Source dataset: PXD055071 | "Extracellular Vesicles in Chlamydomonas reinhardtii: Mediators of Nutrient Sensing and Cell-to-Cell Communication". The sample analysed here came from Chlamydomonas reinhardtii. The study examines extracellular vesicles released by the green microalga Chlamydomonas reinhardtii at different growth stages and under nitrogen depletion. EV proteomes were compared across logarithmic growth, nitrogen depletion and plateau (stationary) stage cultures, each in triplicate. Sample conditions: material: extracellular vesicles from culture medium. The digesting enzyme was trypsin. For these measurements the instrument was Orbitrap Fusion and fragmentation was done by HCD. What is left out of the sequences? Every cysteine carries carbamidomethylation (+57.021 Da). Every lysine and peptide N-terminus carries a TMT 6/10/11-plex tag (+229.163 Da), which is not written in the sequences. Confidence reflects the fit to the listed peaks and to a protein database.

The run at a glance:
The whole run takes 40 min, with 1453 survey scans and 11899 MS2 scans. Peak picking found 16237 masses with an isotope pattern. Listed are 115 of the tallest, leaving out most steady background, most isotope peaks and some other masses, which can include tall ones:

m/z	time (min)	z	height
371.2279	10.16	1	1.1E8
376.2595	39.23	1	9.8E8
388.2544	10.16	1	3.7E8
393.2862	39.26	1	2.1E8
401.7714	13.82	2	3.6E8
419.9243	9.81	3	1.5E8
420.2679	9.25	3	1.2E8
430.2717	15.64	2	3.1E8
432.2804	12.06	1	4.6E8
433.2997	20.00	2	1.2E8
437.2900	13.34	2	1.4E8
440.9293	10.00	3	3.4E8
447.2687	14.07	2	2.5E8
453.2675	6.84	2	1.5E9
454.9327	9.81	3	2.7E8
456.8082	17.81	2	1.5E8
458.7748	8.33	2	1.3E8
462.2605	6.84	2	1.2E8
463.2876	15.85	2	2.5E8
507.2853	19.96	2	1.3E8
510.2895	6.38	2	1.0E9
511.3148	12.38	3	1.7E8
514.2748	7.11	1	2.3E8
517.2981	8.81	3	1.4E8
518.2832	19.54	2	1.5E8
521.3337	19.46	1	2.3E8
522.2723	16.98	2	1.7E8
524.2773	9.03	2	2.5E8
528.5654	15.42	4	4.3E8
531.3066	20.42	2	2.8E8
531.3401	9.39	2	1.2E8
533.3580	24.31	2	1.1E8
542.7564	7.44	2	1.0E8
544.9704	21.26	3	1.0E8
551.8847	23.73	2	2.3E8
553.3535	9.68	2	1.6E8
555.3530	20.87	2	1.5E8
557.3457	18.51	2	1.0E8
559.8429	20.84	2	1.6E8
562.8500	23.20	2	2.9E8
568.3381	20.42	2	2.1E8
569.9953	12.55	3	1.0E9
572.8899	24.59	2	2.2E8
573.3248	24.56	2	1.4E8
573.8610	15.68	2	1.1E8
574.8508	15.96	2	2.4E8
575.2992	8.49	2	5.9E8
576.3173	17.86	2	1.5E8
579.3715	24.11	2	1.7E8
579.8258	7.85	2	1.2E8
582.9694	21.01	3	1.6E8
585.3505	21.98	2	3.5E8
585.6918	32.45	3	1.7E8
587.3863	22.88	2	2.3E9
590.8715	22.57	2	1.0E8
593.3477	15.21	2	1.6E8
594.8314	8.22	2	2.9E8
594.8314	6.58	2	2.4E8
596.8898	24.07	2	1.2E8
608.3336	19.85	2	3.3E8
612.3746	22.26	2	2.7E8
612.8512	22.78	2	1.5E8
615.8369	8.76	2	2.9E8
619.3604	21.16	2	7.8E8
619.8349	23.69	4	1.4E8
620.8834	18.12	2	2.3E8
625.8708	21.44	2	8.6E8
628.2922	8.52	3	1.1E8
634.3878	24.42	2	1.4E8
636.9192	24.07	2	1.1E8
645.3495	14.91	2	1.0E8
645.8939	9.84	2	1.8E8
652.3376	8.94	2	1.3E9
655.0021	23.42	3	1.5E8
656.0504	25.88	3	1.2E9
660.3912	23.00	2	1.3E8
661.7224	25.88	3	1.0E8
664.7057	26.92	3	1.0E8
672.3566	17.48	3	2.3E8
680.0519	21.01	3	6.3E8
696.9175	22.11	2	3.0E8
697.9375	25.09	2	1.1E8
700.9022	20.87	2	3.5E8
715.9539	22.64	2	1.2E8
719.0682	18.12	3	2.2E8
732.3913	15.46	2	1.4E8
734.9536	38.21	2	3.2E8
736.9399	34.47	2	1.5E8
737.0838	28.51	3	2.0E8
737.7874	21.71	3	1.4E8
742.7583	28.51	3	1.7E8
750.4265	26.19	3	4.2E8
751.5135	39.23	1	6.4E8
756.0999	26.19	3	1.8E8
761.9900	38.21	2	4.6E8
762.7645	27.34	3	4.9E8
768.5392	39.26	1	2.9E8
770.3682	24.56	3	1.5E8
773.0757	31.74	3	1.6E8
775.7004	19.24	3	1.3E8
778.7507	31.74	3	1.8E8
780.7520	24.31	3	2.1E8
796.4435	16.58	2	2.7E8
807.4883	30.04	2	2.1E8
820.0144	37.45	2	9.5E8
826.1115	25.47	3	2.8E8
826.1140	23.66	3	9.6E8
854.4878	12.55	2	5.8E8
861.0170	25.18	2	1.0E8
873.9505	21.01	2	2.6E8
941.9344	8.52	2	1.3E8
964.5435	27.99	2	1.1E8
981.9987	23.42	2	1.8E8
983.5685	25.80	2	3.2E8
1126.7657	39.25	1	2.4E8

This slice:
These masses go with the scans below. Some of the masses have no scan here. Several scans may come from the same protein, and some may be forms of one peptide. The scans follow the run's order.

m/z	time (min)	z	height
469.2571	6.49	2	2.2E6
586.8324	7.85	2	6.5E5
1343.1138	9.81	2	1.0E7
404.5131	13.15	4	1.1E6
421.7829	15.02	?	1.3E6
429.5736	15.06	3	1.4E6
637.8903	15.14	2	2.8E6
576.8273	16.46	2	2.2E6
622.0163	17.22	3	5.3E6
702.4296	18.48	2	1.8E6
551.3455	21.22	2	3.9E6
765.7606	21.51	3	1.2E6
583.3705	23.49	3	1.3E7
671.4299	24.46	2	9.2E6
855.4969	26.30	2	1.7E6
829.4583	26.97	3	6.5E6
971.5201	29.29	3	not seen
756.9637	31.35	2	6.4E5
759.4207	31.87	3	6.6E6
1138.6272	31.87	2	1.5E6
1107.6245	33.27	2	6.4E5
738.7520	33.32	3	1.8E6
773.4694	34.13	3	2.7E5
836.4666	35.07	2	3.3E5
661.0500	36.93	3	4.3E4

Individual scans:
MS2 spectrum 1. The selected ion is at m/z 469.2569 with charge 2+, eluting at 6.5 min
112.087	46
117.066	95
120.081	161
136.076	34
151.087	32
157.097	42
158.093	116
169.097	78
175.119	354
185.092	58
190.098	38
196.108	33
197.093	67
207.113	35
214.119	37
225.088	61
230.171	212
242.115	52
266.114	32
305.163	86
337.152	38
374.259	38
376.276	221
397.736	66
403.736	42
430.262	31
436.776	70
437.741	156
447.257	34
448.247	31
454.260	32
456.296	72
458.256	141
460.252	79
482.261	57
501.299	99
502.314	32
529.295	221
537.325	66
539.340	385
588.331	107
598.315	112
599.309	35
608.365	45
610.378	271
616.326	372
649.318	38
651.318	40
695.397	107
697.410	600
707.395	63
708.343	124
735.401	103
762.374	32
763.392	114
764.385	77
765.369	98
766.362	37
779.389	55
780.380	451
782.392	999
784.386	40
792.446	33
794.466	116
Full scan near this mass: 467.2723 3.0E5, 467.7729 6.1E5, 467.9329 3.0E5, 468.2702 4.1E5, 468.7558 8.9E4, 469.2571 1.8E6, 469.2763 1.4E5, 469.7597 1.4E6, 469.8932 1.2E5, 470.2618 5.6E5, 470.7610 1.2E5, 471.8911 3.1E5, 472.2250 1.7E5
Suggested sequence: GGNASFR
Posterior probability: 95%
Interpreted peaks:
| m/z | ion |
|---|---|
| 112.09 | imm(R-NH3) |
| 120.08 | imm(F) |
| 158.09 | y1-NH3 |
| 175.12 | y1 |
| 230.17 | whole tag |
| 305.16 | y2-NH3 |
| 430.26 | a3 |
| 458.26 | b3 |
| 460.25 | parent-H2O 2+ |
| 501.30 | a4 |
| 529.30 | b4 |
| 588.33 | a5 |
| 598.32 | b5-H2O |
| 616.33 | b5 |
| 651.32 | y6 |
| 735.40 | a6 |
| 763.39 | b6 |

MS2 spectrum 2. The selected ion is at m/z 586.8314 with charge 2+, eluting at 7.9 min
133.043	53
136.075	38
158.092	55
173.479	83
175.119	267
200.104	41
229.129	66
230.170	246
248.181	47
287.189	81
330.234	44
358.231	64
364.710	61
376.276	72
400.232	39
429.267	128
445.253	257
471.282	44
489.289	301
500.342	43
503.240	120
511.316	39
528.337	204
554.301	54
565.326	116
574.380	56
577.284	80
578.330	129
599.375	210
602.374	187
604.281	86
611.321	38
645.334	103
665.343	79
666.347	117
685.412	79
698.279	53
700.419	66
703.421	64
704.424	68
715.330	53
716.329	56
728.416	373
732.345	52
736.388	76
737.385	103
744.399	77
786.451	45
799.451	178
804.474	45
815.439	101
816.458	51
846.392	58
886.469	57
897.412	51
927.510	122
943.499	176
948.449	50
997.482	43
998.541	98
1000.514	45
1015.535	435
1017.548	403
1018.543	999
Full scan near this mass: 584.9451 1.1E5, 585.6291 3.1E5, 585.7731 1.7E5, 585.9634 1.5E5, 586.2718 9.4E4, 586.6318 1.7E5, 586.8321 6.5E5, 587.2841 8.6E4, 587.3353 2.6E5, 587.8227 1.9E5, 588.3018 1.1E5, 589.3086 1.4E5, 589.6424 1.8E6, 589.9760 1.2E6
Suggested sequence: GAAVAEAQAR
Posterior probability: 99%
Interpreted peaks:
| m/z | ion |
|---|---|
| 158.09 | y1-NH3 |
| 175.12 | y1 |
| 229.13 | y2-NH3 |
| 230.17 | whole tag |
| 287.19 | b1 |
| 330.23 | a2 |
| 358.23 | b2 |
| 429.27 | b3 |
| 445.25 | y4 |
| 500.34 | a4 |
| 528.34 | b4 |
| 578.33 | parent-NH3 2+ |
| 599.38 | b5 |
| 645.33 | y6 |
| 700.42 | a6 |
| 728.42 | b6 |
| 744.40 | y7 |
| 799.45 | b7 |
| 815.44 | y8 |
| 886.47 | y9 |
| 927.51 | b8 |
| 998.54 | b9 |

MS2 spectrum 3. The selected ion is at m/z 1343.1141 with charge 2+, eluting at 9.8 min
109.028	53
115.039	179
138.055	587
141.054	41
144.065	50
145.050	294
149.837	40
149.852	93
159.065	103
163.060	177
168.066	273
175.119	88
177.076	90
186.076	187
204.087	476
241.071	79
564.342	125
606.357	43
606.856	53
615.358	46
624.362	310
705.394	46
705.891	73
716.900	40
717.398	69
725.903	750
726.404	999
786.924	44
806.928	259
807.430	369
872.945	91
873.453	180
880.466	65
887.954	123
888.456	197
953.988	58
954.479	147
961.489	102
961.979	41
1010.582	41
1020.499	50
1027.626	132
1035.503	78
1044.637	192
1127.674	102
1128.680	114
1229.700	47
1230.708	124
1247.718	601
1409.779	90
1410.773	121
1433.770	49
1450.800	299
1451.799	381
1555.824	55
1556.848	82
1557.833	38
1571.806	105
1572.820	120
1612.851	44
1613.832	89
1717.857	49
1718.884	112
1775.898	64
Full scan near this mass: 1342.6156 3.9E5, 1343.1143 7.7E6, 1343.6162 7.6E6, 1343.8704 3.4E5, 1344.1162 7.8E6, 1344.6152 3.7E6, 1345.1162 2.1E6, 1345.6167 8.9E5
Suggested sequence: unidentified

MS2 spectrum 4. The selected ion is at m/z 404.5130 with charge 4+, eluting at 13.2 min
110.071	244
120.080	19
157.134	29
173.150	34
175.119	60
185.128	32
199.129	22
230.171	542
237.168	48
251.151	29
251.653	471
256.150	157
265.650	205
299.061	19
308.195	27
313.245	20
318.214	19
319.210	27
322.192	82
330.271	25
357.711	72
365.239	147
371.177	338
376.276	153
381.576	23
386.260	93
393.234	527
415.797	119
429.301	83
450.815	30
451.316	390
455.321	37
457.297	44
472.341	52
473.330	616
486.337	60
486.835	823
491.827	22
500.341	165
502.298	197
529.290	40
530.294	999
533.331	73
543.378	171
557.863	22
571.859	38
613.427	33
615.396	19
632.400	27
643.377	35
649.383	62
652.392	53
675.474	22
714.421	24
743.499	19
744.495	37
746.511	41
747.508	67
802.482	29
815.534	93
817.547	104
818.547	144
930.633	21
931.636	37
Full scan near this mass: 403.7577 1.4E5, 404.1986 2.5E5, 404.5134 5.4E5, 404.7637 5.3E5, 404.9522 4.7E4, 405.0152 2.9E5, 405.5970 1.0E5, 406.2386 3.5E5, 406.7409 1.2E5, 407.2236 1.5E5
Suggested sequence: YHLAAKPK
Posterior probability: 99%
Interpreted peaks:
| m/z | ion |
|---|---|
| 110.07 | imm(H) |
| 157.13 | LA-CO internal |
| 185.13 | LA internal |
| 230.17 | whole tag |
| 237.17 | y2 2+ |
| 251.15 | HL internal |
| 265.65 | b2 2+ |
| 322.19 | b3 2+ |
| 357.71 | b4 2+ |
| 365.24 | a1 |
| 376.28 | y1 |
| 381.58 | b6 3+ |
| 393.23 | b1 |
| 415.80 | y3 2+ |
| 429.30 | AK internal |
| 451.32 | y4 2+ |
| 455.32 | y2-H2O |
| 473.33 | y2 |
| 486.84 | y5 2+ |
| 500.34 | AAK internal |
| 502.30 | a2 |
| 530.29 | b2 |
| 543.38 | y6 2+ |
| 571.86 | b6 2+ |
| 613.43 | LAAK internal |
| 643.38 | b3 |
| 714.42 | b4 |

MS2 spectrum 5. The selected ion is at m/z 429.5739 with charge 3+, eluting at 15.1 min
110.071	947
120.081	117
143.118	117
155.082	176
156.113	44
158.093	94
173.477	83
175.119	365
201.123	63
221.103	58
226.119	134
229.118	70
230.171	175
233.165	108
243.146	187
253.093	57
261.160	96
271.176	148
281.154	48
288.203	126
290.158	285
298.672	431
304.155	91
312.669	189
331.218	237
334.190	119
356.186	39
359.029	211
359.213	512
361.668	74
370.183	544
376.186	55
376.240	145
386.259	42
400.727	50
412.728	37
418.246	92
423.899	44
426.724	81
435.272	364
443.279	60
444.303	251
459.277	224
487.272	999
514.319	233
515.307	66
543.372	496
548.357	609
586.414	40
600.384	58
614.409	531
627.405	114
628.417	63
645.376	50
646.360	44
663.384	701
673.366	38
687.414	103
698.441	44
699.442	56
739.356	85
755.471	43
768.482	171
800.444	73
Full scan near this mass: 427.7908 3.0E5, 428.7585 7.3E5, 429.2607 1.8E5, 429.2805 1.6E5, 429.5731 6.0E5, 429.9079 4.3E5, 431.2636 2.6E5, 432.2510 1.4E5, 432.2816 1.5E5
Suggested sequence: EQHDLFLR
Posterior probability: 99%
Interpreted peaks:
| m/z | ion |
|---|---|
| 110.07 | imm(H) |
| 120.08 | imm(F) |
| 158.09 | y1-NH3 |
| 175.12 | y1 |
| 201.12 | DL-CO internal |
| 229.12 | DL internal |
| 230.17 | whole tag |
| 233.17 | LF-CO internal |
| 253.09 | HD internal |
| 261.16 | LF internal |
| 271.18 | y2-NH3 |
| 288.20 | y2 |
| 304.16 | b3-NH3 2+ |
| 312.67 | b3 2+ |
| 331.22 | a1 |
| 359.21 | b1 |
| 361.67 | b4-NH3 2+ |
| 370.18 | b4 2+ |
| 376.19 | DLF internal |
| 400.73 | y6 2+ |
| 418.25 | y3-NH3 |
| 423.90 | parent-NH3 3+ |
| 426.72 | b5 2+ |
| 435.27 | y3 |
| 459.28 | a2 |
| 487.27 | b2 |
| 548.36 | y4 |
| 645.38 | y5-H2O |
| 646.36 | y5-NH3 |
| 663.38 | y5 |
| 739.36 | b4 |
| 800.44 | y6 |

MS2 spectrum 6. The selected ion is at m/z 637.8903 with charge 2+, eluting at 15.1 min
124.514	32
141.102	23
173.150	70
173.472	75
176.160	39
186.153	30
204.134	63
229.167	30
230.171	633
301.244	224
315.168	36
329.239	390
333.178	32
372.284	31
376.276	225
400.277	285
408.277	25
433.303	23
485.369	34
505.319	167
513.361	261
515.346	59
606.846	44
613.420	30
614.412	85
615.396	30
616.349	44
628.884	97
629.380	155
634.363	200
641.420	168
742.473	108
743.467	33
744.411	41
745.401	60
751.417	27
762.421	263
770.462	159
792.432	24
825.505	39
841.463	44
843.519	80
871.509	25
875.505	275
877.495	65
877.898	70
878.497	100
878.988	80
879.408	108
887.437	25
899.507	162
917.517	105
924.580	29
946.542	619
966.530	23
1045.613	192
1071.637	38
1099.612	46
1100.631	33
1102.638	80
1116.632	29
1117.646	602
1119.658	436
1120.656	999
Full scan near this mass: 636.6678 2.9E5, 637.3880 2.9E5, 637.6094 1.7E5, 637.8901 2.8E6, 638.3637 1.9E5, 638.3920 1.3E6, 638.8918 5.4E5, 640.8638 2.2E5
Suggested sequence: VALQEEK
Posterior probability: 99%
Interpreted peaks:
| m/z | ion |
|---|---|
| 230.17 | whole tag |
| 301.24 | a1 |
| 329.24 | b1 |
| 372.28 | a2 |
| 376.28 | y1 |
| 400.28 | b2 |
| 485.37 | a3 |
| 505.32 | y2 |
| 513.36 | b3 |
| 616.35 | y3-H2O |
| 628.88 | parent-H2O 2+ |
| 629.38 | parent-NH3 2+ |
| 634.36 | y3 |
| 641.42 | b4 |
| 744.41 | y4-H2O |
| 745.40 | y4-NH3 |
| 762.42 | y4 |
| 770.46 | b5 |
| 871.51 | a6 |
| 875.51 | y5 |
| 899.51 | b6 |
| 946.54 | y6 |

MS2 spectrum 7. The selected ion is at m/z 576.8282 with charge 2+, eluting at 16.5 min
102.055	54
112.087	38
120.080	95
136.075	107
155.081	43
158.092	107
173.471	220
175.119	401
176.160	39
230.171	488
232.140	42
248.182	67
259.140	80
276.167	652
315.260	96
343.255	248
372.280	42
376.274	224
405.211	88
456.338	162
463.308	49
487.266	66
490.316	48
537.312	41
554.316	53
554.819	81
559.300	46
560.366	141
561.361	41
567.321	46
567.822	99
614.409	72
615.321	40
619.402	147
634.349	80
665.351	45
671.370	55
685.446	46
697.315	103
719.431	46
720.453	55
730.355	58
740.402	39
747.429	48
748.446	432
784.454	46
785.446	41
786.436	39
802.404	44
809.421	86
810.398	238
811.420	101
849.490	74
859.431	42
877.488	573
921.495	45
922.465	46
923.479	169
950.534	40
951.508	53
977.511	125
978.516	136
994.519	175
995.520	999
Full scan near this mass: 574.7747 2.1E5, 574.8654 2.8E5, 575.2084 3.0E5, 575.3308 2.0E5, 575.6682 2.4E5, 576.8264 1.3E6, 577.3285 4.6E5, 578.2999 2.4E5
Suggested sequence: LIYEETR
Posterior probability: 99%
Interpreted peaks:
| m/z | ion |
|---|---|
| 102.06 | imm(E) |
| 112.09 | imm(R-NH3) |
| 136.08 | imm(Y) |
| 158.09 | y1-NH3 |
| 175.12 | y1 |
| 230.17 | whole tag |
| 259.14 | y2-NH3 |
| 276.17 | y2 |
| 315.26 | a1 |
| 343.26 | b1 |
| 405.21 | y3 |
| 456.34 | b2 |
| 567.82 | parent-H2O 2+ |
| 619.40 | b3 |
| 697.32 | y5 |
| 720.45 | a4 |
| 748.45 | b4 |
| 810.40 | y6 |
| 849.49 | a5 |
| 877.49 | b5 |

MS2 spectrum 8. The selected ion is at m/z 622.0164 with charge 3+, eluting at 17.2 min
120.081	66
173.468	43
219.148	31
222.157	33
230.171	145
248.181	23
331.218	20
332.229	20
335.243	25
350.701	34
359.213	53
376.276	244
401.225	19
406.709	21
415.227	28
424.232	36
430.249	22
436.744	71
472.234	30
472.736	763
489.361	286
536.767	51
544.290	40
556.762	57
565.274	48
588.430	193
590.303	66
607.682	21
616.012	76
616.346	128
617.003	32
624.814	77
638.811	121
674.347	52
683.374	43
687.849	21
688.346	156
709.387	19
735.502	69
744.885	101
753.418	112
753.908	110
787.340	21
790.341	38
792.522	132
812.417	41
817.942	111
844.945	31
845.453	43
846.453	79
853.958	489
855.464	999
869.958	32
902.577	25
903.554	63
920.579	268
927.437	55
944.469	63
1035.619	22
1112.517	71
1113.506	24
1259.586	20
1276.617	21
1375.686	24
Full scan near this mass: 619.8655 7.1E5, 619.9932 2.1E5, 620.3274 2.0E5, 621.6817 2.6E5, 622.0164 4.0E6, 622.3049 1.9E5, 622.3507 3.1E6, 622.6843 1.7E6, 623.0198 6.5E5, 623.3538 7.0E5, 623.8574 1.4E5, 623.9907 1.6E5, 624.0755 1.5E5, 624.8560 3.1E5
Suggested sequence: EANREDQGFVIK
Posterior probability: 99%
Interpreted peaks:
| m/z | ion |
|---|---|
| 120.08 | imm(F) |
| 230.17 | whole tag |
| 331.22 | a1 |
| 350.70 | b4 2+ |
| 359.21 | b1 |
| 376.28 | y1 |
| 406.71 | b5-NH3 2+ |
| 415.23 | b5 2+ |
| 430.25 | b2 |
| 472.74 | b6 2+ |
| 489.36 | y2 |
| 536.77 | b7 2+ |
| 544.29 | b3 |
| 556.76 | b8-NH3 2+ |
| 565.27 | b8 2+ |
| 588.43 | y3 |
| 616.01 | parent-H2O 3+ |
| 616.35 | parent-NH3 3+ |
| 638.81 | b9 2+ |
| 683.37 | b4-NH3 |
| 688.35 | b10 2+ |
| 709.39 | y10-NH3 2+ |
| 735.50 | y4 |
| 744.89 | b11 2+ |
| 753.42 | y11 2+ |
| 792.52 | y5 |
| 812.42 | b5-NH3 |
| 903.55 | y6-NH3 |
| 920.58 | y6 |
| 927.44 | b6-NH3 |
| 944.47 | b6 |
| 1112.52 | b8-NH3 |
| 1259.59 | b9-NH3 |
| 1276.62 | b9 |
| 1375.69 | b10 |

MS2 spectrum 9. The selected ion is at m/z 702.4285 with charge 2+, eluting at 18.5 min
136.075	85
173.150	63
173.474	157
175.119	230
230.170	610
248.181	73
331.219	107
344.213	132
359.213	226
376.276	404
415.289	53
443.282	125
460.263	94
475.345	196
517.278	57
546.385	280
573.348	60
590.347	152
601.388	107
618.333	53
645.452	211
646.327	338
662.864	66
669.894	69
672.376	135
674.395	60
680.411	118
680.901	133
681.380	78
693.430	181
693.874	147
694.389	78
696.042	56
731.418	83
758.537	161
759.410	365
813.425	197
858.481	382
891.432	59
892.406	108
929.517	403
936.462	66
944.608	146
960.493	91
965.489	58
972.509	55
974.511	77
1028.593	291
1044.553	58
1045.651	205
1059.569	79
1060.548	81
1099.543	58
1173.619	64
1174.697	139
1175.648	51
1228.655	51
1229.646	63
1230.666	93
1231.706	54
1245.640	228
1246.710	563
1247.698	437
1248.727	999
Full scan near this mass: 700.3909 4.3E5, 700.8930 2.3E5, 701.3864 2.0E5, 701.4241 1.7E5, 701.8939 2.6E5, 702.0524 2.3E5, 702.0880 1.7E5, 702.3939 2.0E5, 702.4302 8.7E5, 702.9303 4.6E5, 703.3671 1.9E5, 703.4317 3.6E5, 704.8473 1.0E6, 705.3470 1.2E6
Suggested sequence: ETGEIVAVK
Posterior probability: 99%
Interpreted peaks:
| m/z | ion |
|---|---|
| 230.17 | whole tag |
| 331.22 | a1 |
| 359.21 | b1 |
| 376.28 | y1 |
| 460.26 | b2 |
| 475.35 | y2 |
| 517.28 | b3 |
| 546.39 | y3 |
| 618.33 | a4 |
| 645.45 | y4 |
| 646.33 | b4 |
| 693.43 | parent-H2O 2+ |
| 731.42 | a5 |
| 758.54 | y5 |
| 759.41 | b5 |
| 858.48 | b6 |
| 929.52 | b7 |
| 944.61 | y7 |
| 1028.59 | b8 |
| 1045.65 | y8 |
Likely also present: NVFPIQGNER (2+), giving y1 175.12, b2 443.28, y7 813.43, y8 960.49, y9 1059.57, b9 1228.66

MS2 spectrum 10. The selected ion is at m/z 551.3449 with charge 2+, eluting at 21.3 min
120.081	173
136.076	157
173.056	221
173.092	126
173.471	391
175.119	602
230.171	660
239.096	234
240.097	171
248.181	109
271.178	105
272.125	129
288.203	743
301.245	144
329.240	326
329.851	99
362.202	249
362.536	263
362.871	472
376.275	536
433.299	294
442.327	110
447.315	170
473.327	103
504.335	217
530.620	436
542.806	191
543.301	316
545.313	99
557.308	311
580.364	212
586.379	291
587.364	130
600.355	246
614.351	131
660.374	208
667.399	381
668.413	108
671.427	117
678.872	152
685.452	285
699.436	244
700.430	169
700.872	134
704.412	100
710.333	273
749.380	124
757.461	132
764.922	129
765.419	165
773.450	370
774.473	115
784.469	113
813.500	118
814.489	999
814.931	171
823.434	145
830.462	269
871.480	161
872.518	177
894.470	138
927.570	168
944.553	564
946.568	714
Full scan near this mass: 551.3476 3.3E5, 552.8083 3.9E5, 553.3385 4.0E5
Suggested sequence: VLGSVELR
Posterior probability: 80%
Interpreted peaks:
| m/z | ion |
|---|---|
| 175.12 | y1 |
| 230.17 | whole tag |
| 271.18 | y2-NH3 |
| 288.20 | y2 |
| 301.25 | a1 |
| 329.24 | b1 |
| 442.33 | b2 |
| 586.38 | b4 |
| 660.37 | y6 |
| 685.45 | b5 |
| 773.45 | y7 |
| 814.49 | b6 |
| 927.57 | b7 |

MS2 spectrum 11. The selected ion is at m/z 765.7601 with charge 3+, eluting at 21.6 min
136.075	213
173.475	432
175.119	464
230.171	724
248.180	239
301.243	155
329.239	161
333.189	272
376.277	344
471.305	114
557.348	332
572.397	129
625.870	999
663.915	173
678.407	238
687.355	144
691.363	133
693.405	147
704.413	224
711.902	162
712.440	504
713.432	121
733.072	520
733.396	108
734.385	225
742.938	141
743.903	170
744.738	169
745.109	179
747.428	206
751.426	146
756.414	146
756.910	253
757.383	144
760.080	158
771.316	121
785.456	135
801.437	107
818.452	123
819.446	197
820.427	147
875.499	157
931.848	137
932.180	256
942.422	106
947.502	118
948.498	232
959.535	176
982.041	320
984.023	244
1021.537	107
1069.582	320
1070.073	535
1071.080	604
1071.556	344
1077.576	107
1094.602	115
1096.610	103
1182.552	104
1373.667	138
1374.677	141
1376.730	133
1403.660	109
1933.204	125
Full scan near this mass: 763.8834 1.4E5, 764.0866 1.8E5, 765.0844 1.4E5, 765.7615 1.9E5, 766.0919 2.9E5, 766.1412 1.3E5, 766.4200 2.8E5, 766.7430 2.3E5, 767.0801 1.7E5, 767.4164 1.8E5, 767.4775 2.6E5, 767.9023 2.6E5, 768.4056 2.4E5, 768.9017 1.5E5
Suggested sequence: VALQEEKEVYTVDSAR
Posterior probability: 90%
Interpreted peaks:
| m/z | ion |
|---|---|
| 136.08 | imm(Y) |
| 175.12 | y1 |
| 230.17 | whole tag |
| 301.24 | a1 |
| 329.24 | b1 |
| 333.19 | y3 |
| 693.41 | b8 2+ |
| 742.94 | b9 2+ |
| 760.08 | parent-NH3 3+ |
| 948.50 | y14 2+ |
| 982.04 | b13 2+ |
| 984.02 | y15 2+ |

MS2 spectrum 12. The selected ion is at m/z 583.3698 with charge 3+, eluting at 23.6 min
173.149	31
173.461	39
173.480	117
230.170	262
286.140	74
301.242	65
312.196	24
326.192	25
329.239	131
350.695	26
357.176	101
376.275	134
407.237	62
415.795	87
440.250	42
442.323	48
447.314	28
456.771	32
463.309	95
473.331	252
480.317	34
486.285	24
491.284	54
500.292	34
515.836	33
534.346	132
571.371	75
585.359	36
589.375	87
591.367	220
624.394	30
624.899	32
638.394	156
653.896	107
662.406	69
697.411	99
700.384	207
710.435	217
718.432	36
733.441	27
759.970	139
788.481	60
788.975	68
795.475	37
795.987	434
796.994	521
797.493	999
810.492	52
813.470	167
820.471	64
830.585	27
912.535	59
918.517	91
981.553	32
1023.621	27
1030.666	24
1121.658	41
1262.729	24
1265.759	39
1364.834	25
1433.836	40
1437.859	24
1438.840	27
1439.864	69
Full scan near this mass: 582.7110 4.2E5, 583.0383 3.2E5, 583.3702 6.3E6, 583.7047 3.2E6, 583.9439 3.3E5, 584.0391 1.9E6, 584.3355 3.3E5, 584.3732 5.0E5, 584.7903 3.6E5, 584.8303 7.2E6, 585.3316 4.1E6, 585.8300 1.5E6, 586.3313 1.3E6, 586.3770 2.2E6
Suggested sequence: VIEFAEKPK
Posterior probability: 99%
Interpreted peaks:
| m/z | ion |
|---|---|
| 230.17 | whole tag |
| 301.24 | a1 |
| 329.24 | b1 |
| 376.28 | y1 |
| 415.80 | y3 2+ |
| 442.32 | b2 |
| 473.33 | y2 |
| 480.32 | y4 2+ |
| 515.84 | y5 2+ |
| 571.37 | b3 |
| 589.38 | y6 2+ |
| 638.39 | b7 2+ |
| 653.90 | y7 2+ |
| 710.44 | y8 2+ |
| 718.43 | b4 |
| 830.59 | y3 |
| 918.52 | b6 |
| 1030.67 | y5 |

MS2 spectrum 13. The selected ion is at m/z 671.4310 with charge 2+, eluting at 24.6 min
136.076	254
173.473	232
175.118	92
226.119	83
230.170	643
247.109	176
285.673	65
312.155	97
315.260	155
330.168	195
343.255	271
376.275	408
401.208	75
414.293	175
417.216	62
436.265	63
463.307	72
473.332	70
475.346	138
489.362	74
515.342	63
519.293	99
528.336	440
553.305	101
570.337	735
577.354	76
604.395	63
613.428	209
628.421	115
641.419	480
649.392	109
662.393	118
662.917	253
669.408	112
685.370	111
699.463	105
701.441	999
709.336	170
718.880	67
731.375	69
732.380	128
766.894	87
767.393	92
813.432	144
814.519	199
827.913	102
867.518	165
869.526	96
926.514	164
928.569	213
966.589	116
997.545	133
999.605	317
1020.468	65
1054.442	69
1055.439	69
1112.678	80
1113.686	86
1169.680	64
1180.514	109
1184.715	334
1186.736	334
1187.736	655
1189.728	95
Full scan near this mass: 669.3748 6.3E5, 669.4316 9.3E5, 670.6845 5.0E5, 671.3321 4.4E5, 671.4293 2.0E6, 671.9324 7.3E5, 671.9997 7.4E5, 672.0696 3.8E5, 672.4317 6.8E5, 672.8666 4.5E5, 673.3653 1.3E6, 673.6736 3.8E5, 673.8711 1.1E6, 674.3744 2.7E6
Suggested sequence: LANLPEVK
Posterior probability: 99%
Interpreted peaks:
| m/z | ion |
|---|---|
| 230.17 | whole tag |
| 315.26 | a1 |
| 343.26 | b1 |
| 376.28 | y1 |
| 414.29 | b2 |
| 475.35 | y2 |
| 528.34 | b3 |
| 604.40 | y3 |
| 613.43 | a4 |
| 641.42 | b4 |
| 662.92 | parent-NH3 2+ |
| 701.44 | y4 |
| 814.52 | y5 |
| 867.52 | b6 |
| 928.57 | y6 |
| 966.59 | b7 |
| 999.61 | y7 |

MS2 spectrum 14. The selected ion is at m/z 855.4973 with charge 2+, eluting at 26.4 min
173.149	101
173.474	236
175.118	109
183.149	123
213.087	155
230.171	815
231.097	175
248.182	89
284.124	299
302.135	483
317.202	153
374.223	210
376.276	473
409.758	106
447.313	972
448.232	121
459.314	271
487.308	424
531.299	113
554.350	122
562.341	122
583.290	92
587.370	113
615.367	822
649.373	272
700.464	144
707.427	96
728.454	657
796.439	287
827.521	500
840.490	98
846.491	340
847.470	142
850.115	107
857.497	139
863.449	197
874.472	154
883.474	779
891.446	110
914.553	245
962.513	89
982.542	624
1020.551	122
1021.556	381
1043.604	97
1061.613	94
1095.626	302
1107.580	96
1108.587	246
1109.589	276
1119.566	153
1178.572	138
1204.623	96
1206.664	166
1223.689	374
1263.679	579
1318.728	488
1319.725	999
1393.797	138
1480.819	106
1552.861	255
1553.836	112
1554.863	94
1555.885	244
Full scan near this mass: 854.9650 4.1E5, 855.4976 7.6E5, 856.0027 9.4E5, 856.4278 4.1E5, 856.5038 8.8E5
Suggested sequence: SGIQIVSFSDAK
Posterior probability: 99%
Interpreted peaks:
| m/z | ion |
|---|---|
| 230.17 | whole tag |
| 317.20 | b1 |
| 374.22 | b2 |
| 376.28 | y1 |
| 447.31 | y2 |
| 459.31 | a3 |
| 487.31 | b3 |
| 562.34 | y3 |
| 587.37 | a4 |
| 615.37 | b4 |
| 649.37 | y4 |
| 728.45 | b5 |
| 796.44 | y5 |
| 827.52 | b6 |
| 846.49 | parent-H2O 2+ |
| 883.47 | y6 |
| 914.55 | b7 |
| 982.54 | y7 |
| 1043.60 | b8-H2O |
| 1061.61 | b8 |
| 1095.63 | y8 |
| 1206.66 | y9-NH3 |
| 1223.69 | y9 |
| 1263.68 | b10 |
| 1393.80 | y11 |

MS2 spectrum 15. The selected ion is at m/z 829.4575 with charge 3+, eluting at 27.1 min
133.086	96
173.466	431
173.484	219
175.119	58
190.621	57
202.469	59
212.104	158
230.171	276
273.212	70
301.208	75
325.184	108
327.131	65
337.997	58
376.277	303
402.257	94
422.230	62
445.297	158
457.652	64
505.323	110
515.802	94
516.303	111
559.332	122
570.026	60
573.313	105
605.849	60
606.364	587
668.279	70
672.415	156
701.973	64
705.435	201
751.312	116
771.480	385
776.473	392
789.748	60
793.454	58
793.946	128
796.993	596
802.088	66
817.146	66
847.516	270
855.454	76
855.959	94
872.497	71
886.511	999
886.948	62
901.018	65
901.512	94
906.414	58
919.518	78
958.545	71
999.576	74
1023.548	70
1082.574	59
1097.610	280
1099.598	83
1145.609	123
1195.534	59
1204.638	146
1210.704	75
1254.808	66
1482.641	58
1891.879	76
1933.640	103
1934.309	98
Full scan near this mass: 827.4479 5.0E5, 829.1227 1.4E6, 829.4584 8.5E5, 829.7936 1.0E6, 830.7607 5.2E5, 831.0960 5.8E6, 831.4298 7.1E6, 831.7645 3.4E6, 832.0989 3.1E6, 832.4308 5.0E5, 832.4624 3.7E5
Suggested sequence: VETIVDPNLANDQAAVTEK via the M+1 peak
Posterior probability: 99%
Interpreted peaks:
| m/z | ion |
|---|---|
| 212.10 | PN internal |
| 230.17 | whole tag |
| 327.13 | DPN internal |
| 376.28 | y1 |
| 505.32 | y2 |
| 559.33 | b3 |
| 606.36 | y3 |
| 672.42 | b4 |
| 705.44 | y4 |
| 771.48 | b5 |
| 776.47 | y5 |
| 847.52 | y6 |
| 886.51 | b6 |
| 958.55 | y7-NH3 |
| 1097.61 | b8 |
| 1204.64 | y9 |
| 1210.70 | b9 |

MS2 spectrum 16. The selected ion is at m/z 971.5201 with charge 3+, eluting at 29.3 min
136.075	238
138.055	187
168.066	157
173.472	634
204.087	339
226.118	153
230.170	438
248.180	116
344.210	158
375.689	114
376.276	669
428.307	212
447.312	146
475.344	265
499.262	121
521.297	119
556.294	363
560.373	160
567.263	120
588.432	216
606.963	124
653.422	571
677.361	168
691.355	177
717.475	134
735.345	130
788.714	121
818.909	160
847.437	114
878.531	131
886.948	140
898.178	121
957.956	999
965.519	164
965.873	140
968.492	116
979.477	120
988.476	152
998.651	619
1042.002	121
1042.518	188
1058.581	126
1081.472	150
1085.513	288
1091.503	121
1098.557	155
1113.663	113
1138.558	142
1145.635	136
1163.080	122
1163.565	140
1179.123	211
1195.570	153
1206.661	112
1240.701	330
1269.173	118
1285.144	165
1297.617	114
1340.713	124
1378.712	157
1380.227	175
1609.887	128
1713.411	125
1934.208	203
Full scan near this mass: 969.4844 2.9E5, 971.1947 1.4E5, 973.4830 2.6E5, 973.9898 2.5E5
Suggested sequence: NPN(+0.98)GPREDTGLPSAYDPAIELVK
Posterior probability: 98%
Interpreted peaks:
| m/z | ion |
|---|---|
| 136.08 | imm(Y) |
| 230.17 | whole tag |
| 344.21 | b1 |
| 376.28 | y1 |
| 475.34 | y2 |
| 556.29 | b3 |
| 588.43 | y3 |
| 691.36 | b11 2+ |
| 717.48 | y4 |
| 818.91 | b14 2+ |
| 957.96 | b16 2+ |
| 965.52 | parent-H2O 3+ |
| 998.65 | y7 |
| 1042.00 | b18 2+ |
| 1098.56 | b19 2+ |
| 1113.66 | y8 |
| 1163.08 | b20 2+ |
| 1179.12 | y20 2+ |

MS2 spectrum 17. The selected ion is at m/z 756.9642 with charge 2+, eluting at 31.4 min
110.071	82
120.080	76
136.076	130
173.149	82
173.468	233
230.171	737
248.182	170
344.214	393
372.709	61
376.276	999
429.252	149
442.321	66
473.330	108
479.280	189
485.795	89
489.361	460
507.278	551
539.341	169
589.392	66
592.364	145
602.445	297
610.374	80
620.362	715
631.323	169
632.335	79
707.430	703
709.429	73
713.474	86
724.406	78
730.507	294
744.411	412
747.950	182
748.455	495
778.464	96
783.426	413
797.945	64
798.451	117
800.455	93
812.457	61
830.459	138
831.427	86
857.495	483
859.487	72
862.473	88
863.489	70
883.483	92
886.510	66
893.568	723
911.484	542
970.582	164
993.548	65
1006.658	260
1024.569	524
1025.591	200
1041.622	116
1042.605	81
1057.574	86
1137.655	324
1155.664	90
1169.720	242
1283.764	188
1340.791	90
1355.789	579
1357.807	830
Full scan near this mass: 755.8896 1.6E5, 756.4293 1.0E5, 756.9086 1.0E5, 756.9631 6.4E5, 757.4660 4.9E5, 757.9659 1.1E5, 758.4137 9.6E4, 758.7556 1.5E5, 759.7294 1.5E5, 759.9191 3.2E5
Suggested sequence: NYIYQLIK
Posterior probability: 99%
Interpreted peaks:
| m/z | ion |
|---|---|
| 136.08 | imm(Y) |
| 230.17 | whole tag |
| 344.21 | b1 |
| 376.28 | y1 |
| 479.28 | a2 |
| 489.36 | y2 |
| 507.28 | b2 |
| 592.36 | a3 |
| 602.45 | y3 |
| 620.36 | b3 |
| 713.47 | y4-NH3 |
| 730.51 | y4 |
| 748.46 | parent-NH3 2+ |
| 783.43 | b4 |
| 893.57 | y5 |
| 911.48 | b5 |
| 1006.66 | y6 |
| 1024.57 | b6 |
| 1137.66 | b7 |
| 1169.72 | y7 |

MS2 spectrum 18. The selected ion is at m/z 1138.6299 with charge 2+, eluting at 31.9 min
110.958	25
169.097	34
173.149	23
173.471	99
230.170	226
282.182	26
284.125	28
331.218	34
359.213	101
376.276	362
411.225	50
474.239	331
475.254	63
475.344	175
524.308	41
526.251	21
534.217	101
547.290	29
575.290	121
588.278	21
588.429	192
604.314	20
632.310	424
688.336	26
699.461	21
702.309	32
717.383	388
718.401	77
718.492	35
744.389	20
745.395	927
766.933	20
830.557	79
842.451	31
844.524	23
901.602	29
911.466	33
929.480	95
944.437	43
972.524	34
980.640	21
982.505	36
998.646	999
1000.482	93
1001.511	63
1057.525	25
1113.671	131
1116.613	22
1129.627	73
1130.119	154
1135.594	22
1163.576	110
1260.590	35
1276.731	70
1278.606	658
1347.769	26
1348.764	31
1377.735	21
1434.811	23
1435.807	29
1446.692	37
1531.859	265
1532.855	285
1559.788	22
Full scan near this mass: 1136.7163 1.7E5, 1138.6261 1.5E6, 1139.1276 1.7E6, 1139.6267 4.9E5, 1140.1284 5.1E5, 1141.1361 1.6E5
Against scan 16, this peptide measures about 636.29 Da lighter. The peaks in common include scan 16's y1, y2, y3, y7 and y8.
Suggested sequence: EDTGLPSAYDPAIELVK
Posterior probability: 99%
Interpreted peaks:
| m/z | ion |
|---|---|
| 169.10 | PA internal |
| 230.17 | whole tag |
| 282.18 | PAI internal |
| 284.13 | DPA internal |
| 331.22 | a1 |
| 359.21 | b1 |
| 376.28 | y1 |
| 411.23 | PAIE internal |
| 474.24 | b2 |
| 475.34 | y2 |
| 524.31 | PAIEL internal |
| 534.22 | PSAYD internal |
| 547.29 | a3 |
| 575.29 | b3 |
| 588.43 | y3 |
| 604.31 | a4 |
| 632.31 | b4 |
| 699.46 | y4-H2O |
| 745.40 | b5 |
| 830.56 | y5 |
| 842.45 | b6 |
| 901.60 | y6 |
| 911.47 | b7-H2O |
| 929.48 | b7 |
| 980.64 | y7-H2O |
| 982.51 | b8-H2O |
| 998.65 | y7 |
| 1113.67 | y8 |
| 1129.63 | parent-H2O 2+ |
| 1130.12 | parent-NH3 2+ |
| 1163.58 | b9 |
| 1260.59 | b10-H2O |
| 1276.73 | y9 |
| 1278.61 | b10 |
| 1347.77 | y10 |
| 1348.76 | y10 isotope |
| 1434.81 | y11 |
| 1435.81 | y11 isotope |
| 1446.69 | b12 |
| 1531.86 | y12 |
| 1532.86 | y12 isotope |
| 1559.79 | b13 |

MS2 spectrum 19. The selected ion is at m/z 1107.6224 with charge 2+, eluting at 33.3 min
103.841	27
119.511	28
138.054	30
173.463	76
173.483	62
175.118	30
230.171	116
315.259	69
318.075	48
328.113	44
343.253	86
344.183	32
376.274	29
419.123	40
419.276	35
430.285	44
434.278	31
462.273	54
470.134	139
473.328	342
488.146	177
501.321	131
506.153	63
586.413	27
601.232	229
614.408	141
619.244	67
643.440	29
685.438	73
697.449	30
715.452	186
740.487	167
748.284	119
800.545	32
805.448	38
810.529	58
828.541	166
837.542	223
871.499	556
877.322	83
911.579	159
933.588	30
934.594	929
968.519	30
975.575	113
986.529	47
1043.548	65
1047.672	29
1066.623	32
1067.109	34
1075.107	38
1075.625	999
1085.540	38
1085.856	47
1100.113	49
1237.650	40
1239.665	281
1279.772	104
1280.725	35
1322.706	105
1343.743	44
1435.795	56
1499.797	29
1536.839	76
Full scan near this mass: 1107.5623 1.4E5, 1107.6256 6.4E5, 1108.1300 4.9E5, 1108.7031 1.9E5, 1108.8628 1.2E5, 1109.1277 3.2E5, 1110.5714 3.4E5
Suggested sequence: ISALTLM(+15.99)PVGN(+0.98)GEGLQVLR
Posterior probability: 99%
Interpreted peaks:
| m/z | ion |
|---|---|
| 175.12 | y1 |
| 230.17 | whole tag |
| 315.26 | a1 |
| 343.25 | b1 |
| 430.29 | b2 |
| 473.33 | a3 |
| 501.32 | b3 |
| 586.41 | a4 |
| 614.41 | b4 |
| 685.44 | y6 |
| 697.45 | b5-H2O |
| 715.45 | b5 |
| 800.55 | a6 |
| 810.53 | b6-H2O |
| 828.54 | b6 |
| 871.50 | y8 |
| 911.58 | b7-CH4SO |
| 968.52 | y9-H2O |
| 975.58 | b7 |
| 986.53 | y9 |
| 1043.55 | y10 |
| 1075.63 | parent-CH4SO 2+ |
| 1239.67 | y12 |
| 1322.71 | y13-CH4SO |
| 1343.74 | b11 |
| 1435.80 | y14-CH4SO |
| 1499.80 | y14 |
| 1536.84 | y15-CH4SO |

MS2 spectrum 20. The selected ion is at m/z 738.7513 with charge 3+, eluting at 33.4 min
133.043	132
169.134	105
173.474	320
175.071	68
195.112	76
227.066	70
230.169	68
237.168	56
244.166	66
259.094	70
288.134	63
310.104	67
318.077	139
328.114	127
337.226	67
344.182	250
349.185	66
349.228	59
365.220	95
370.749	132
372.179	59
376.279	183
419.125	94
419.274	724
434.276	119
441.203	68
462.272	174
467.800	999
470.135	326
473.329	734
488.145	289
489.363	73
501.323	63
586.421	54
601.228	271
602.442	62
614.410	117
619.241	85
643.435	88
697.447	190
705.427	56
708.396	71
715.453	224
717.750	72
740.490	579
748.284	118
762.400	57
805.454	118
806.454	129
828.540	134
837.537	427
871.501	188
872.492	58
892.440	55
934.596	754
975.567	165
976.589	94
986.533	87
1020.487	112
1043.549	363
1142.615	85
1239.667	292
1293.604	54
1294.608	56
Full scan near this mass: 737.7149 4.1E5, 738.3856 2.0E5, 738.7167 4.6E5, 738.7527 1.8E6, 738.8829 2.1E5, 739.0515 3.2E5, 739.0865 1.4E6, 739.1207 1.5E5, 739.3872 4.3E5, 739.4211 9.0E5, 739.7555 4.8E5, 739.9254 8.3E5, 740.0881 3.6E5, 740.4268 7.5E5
The same neutral mass as scan 19, at another charge and at about the same time. The peaks in common include that scan's b4, b5, b6, b7, y8, y9, y10 and y12.
Suggested sequence: ISALTLM(+15.99)PVGN(+0.98)GEGLQVLR
Posterior probability: 95%
Interpreted peaks:
| m/z | ion |
|---|---|
| 230.17 | whole tag |
| 473.33 | a3 |
| 501.32 | b3 |
| 614.41 | b4 |
| 697.45 | b5-H2O |
| 715.45 | b5 |
| 828.54 | b6 |
| 871.50 | y8 |
| 975.57 | b7 |
| 986.53 | y9 |
| 1043.55 | y10 |
| 1142.62 | y11 |
| 1239.67 | y12 |

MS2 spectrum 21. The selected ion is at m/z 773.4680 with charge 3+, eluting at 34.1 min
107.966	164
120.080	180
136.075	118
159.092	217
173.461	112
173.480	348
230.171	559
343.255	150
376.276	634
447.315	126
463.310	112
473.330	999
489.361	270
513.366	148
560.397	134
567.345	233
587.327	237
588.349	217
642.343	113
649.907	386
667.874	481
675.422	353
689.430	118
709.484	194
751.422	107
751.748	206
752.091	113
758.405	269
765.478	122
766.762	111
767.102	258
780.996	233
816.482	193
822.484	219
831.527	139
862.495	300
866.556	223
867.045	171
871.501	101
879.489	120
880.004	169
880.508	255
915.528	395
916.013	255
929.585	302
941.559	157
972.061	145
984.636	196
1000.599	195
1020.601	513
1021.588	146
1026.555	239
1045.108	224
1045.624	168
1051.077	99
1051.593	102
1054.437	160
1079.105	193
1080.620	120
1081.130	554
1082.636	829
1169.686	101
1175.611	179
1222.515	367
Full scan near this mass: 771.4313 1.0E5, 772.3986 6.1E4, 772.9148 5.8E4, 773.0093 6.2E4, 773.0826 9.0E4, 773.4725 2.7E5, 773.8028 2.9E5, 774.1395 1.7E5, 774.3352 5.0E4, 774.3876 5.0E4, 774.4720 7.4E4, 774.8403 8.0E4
Suggested sequence: LEDAGLLKPFTDAIK
Posterior probability: 99%
Interpreted peaks:
| m/z | ion |
|---|---|
| 120.08 | imm(F) |
| 230.17 | whole tag |
| 343.26 | b1 |
| 376.28 | y1 |
| 489.36 | y2 |
| 560.40 | y3 |
| 587.33 | b3 |
| 649.91 | b8 2+ |
| 675.42 | y4 |
| 689.43 | y8 2+ |
| 822.48 | b11 2+ |
| 866.56 | y12 2+ |
| 871.50 | b12-NH3 2+ |
| 880.00 | b12 2+ |
| 880.51 | b12 2+ isotope |
| 915.53 | b13 2+ |
| 941.56 | b7 |
| 972.06 | b14 2+ |
| 1020.60 | y7 |

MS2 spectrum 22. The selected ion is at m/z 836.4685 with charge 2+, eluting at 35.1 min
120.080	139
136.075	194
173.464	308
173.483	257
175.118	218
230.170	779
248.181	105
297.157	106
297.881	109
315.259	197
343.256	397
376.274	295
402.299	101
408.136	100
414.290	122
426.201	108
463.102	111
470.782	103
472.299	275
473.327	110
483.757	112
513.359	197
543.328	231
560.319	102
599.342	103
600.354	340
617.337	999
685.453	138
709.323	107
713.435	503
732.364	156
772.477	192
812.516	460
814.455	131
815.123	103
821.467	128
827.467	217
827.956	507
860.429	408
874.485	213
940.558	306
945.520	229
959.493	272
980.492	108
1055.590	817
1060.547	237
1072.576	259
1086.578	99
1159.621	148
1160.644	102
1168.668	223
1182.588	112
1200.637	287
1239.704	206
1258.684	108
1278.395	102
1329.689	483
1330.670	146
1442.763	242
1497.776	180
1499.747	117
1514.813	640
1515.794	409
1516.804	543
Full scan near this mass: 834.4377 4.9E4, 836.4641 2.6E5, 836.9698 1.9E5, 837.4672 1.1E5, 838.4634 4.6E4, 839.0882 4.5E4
Suggested sequence: LEQLVQDLANSGR
Posterior probability: 99%
Interpreted peaks:
| m/z | ion |
|---|---|
| 175.12 | y1 |
| 230.17 | whole tag |
| 315.26 | a1 |
| 343.26 | b1 |
| 472.30 | b2 |
| 600.35 | b3 |
| 617.34 | y6 |
| 713.44 | b4 |
| 732.36 | y7 |
| 812.52 | b5 |
| 827.47 | parent-H2O 2+ |
| 827.96 | parent-NH3 2+ |
| 860.43 | y8 |
| 940.56 | b6 |
| 959.49 | y9 |
| 1055.59 | b7 |
| 1072.58 | y10 |
| 1168.67 | b8 |
| 1200.64 | y11 |
| 1239.70 | b9 |
| 1329.69 | y12 |

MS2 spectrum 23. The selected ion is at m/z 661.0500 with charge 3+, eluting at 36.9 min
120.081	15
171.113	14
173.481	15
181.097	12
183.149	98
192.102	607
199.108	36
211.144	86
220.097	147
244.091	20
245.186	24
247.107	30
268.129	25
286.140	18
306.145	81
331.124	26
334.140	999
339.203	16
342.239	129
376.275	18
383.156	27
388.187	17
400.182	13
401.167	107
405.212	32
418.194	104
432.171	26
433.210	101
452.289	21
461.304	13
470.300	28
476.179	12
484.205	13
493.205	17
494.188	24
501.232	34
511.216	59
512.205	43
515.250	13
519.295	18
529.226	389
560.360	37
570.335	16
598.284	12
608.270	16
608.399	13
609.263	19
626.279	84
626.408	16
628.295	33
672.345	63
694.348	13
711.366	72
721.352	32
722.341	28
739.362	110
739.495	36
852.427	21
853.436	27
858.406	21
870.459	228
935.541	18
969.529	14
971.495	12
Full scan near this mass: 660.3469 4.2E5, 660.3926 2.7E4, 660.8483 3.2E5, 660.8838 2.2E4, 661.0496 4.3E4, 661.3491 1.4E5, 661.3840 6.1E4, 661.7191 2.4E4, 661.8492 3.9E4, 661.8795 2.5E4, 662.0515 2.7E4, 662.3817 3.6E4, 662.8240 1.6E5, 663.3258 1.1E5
Suggested sequence: LVPSLLSAIADPNNATR
Posterior probability: 90%
Interpreted peaks:
| m/z | ion |
|---|---|
| 608.40 | b4-H2O |
| 626.41 | b4 |
| 672.35 | y6 |
| 739.50 | b5 |
| 858.41 | y8 |
| 971.50 | y9 |

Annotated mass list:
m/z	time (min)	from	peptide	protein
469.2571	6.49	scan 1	GGNASFR	Protein kinase domain-containing protein (A0A2K3D5B0)
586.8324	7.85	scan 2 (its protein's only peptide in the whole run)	GAAVAEAQAR	PNP (rests on one peptide)
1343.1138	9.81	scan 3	unknown	-
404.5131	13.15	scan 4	YHLAAKPK	procollagen-proline 4-dioxygenase (A0A2K3DAM4)
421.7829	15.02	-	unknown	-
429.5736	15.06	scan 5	EQHDLFLR	Protein kinase domain-containing protein (A0A2K3D5B0)
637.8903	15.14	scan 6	VALQEEK	SPS1m
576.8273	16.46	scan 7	LIYEETR	H4-I
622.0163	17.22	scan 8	EANREDQGFVIK	STA6
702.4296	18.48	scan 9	ETGEIVAVK	Protein kinase domain-containing protein (A0A2K3D5B0)
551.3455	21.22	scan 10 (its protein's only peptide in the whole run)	VLGSVELR (uncertain)	EF-hand domain-containing protein (A0A2K3E7D7), if the peptide is right (rests on one peptide)
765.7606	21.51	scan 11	VALQEEKEVYTVDSAR	SPS1m
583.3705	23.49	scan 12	VIEFAEKPK	STA6
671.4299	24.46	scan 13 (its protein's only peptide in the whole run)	LANLPEVK	ribose-5-phosphate isomerase (A8IRQ1) (rests on one peptide)
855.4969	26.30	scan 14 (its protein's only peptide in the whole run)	SGIQIVSFSDAK	Peptidase S8/S53 domain-containing protein (A0A2K3CUS3) (rests on one peptide)
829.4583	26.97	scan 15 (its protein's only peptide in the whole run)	VETIVDPNLANDQAAVTEK via the M+1 peak	Uncharacterized protein (A8IUU3) (rests on one peptide)
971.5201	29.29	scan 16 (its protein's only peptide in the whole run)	NPN(+0.98)GPREDTGLPSAYDPAIELVK	Uncharacterized protein (A8IUU3) (rests on one peptide)
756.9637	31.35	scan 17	NYIYQLIK	Protein kinase domain-containing protein (A0A2K3D5B0)
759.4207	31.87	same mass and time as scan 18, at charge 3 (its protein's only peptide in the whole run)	EDTGLPSAYDPAIELVK	Uncharacterized protein (A8IUU3) (rests on one peptide)
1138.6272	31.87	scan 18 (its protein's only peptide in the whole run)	EDTGLPSAYDPAIELVK	Uncharacterized protein (A8IUU3) (rests on one peptide)
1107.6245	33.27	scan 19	ISALTLM(+15.99)PVGN(+0.98)GEGLQVLR	procollagen-proline 4-dioxygenase (A0A2K3DAM4)
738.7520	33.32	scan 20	ISALTLM(+15.99)PVGN(+0.98)GEGLQVLR	procollagen-proline 4-dioxygenase (A0A2K3DAM4)
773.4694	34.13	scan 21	LEDAGLLKPFTDAIK	TOG domain-containing protein (A0A2K3E5R0)
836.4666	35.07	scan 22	LEQLVQDLANSGR	TOG domain-containing protein (A0A2K3E5R0)
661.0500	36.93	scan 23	LVPSLLSAIADPNNATR	TOG domain-containing protein (A0A2K3E5R0)

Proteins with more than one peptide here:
- Scans 1, 5, 9 and 17: 4 peptides of Protein kinase domain-containing protein (CHLRE_12g538300v5, A0A2K3D5B0). These scans cover residues 43-51, 123-130, 247-254 and 395-401 of its 640 residues.
- Scans 4, 19 and 20: 2 peptides of procollagen-proline 4-dioxygenase (CHLRE_10g443050v5, A0A2K3DAM4). These scans cover residues 130-148 and 212-219 of its 358 residues.
- Scans 6 and 11: 2 peptides of thermospermine synthase (SPS1m, D5LAY0). These scans cover residues 290-305 of its 314 residues.
- Scans 8 and 12: 2 peptides of Glucose-1-phosphate adenylyltransferase (STA6, Q9LLL6). These scans cover residues 256-264 and 485-496 of its 514 residues.
- Scans 15, 16 and 18: 3 peptides of Uncharacterized protein (CHLRE_14g630847v5, A8IUU3). These scans cover residues 145-163 and 247-269 of its 399 residues.
- Scans 21, 22 and 23: 3 peptides of TOG domain-containing protein (CHLRE_01g015600v5, A0A2K3E5R0). These scans cover residues 1577-1593, 2409-2421 and 2530-2544 of its 2709 residues.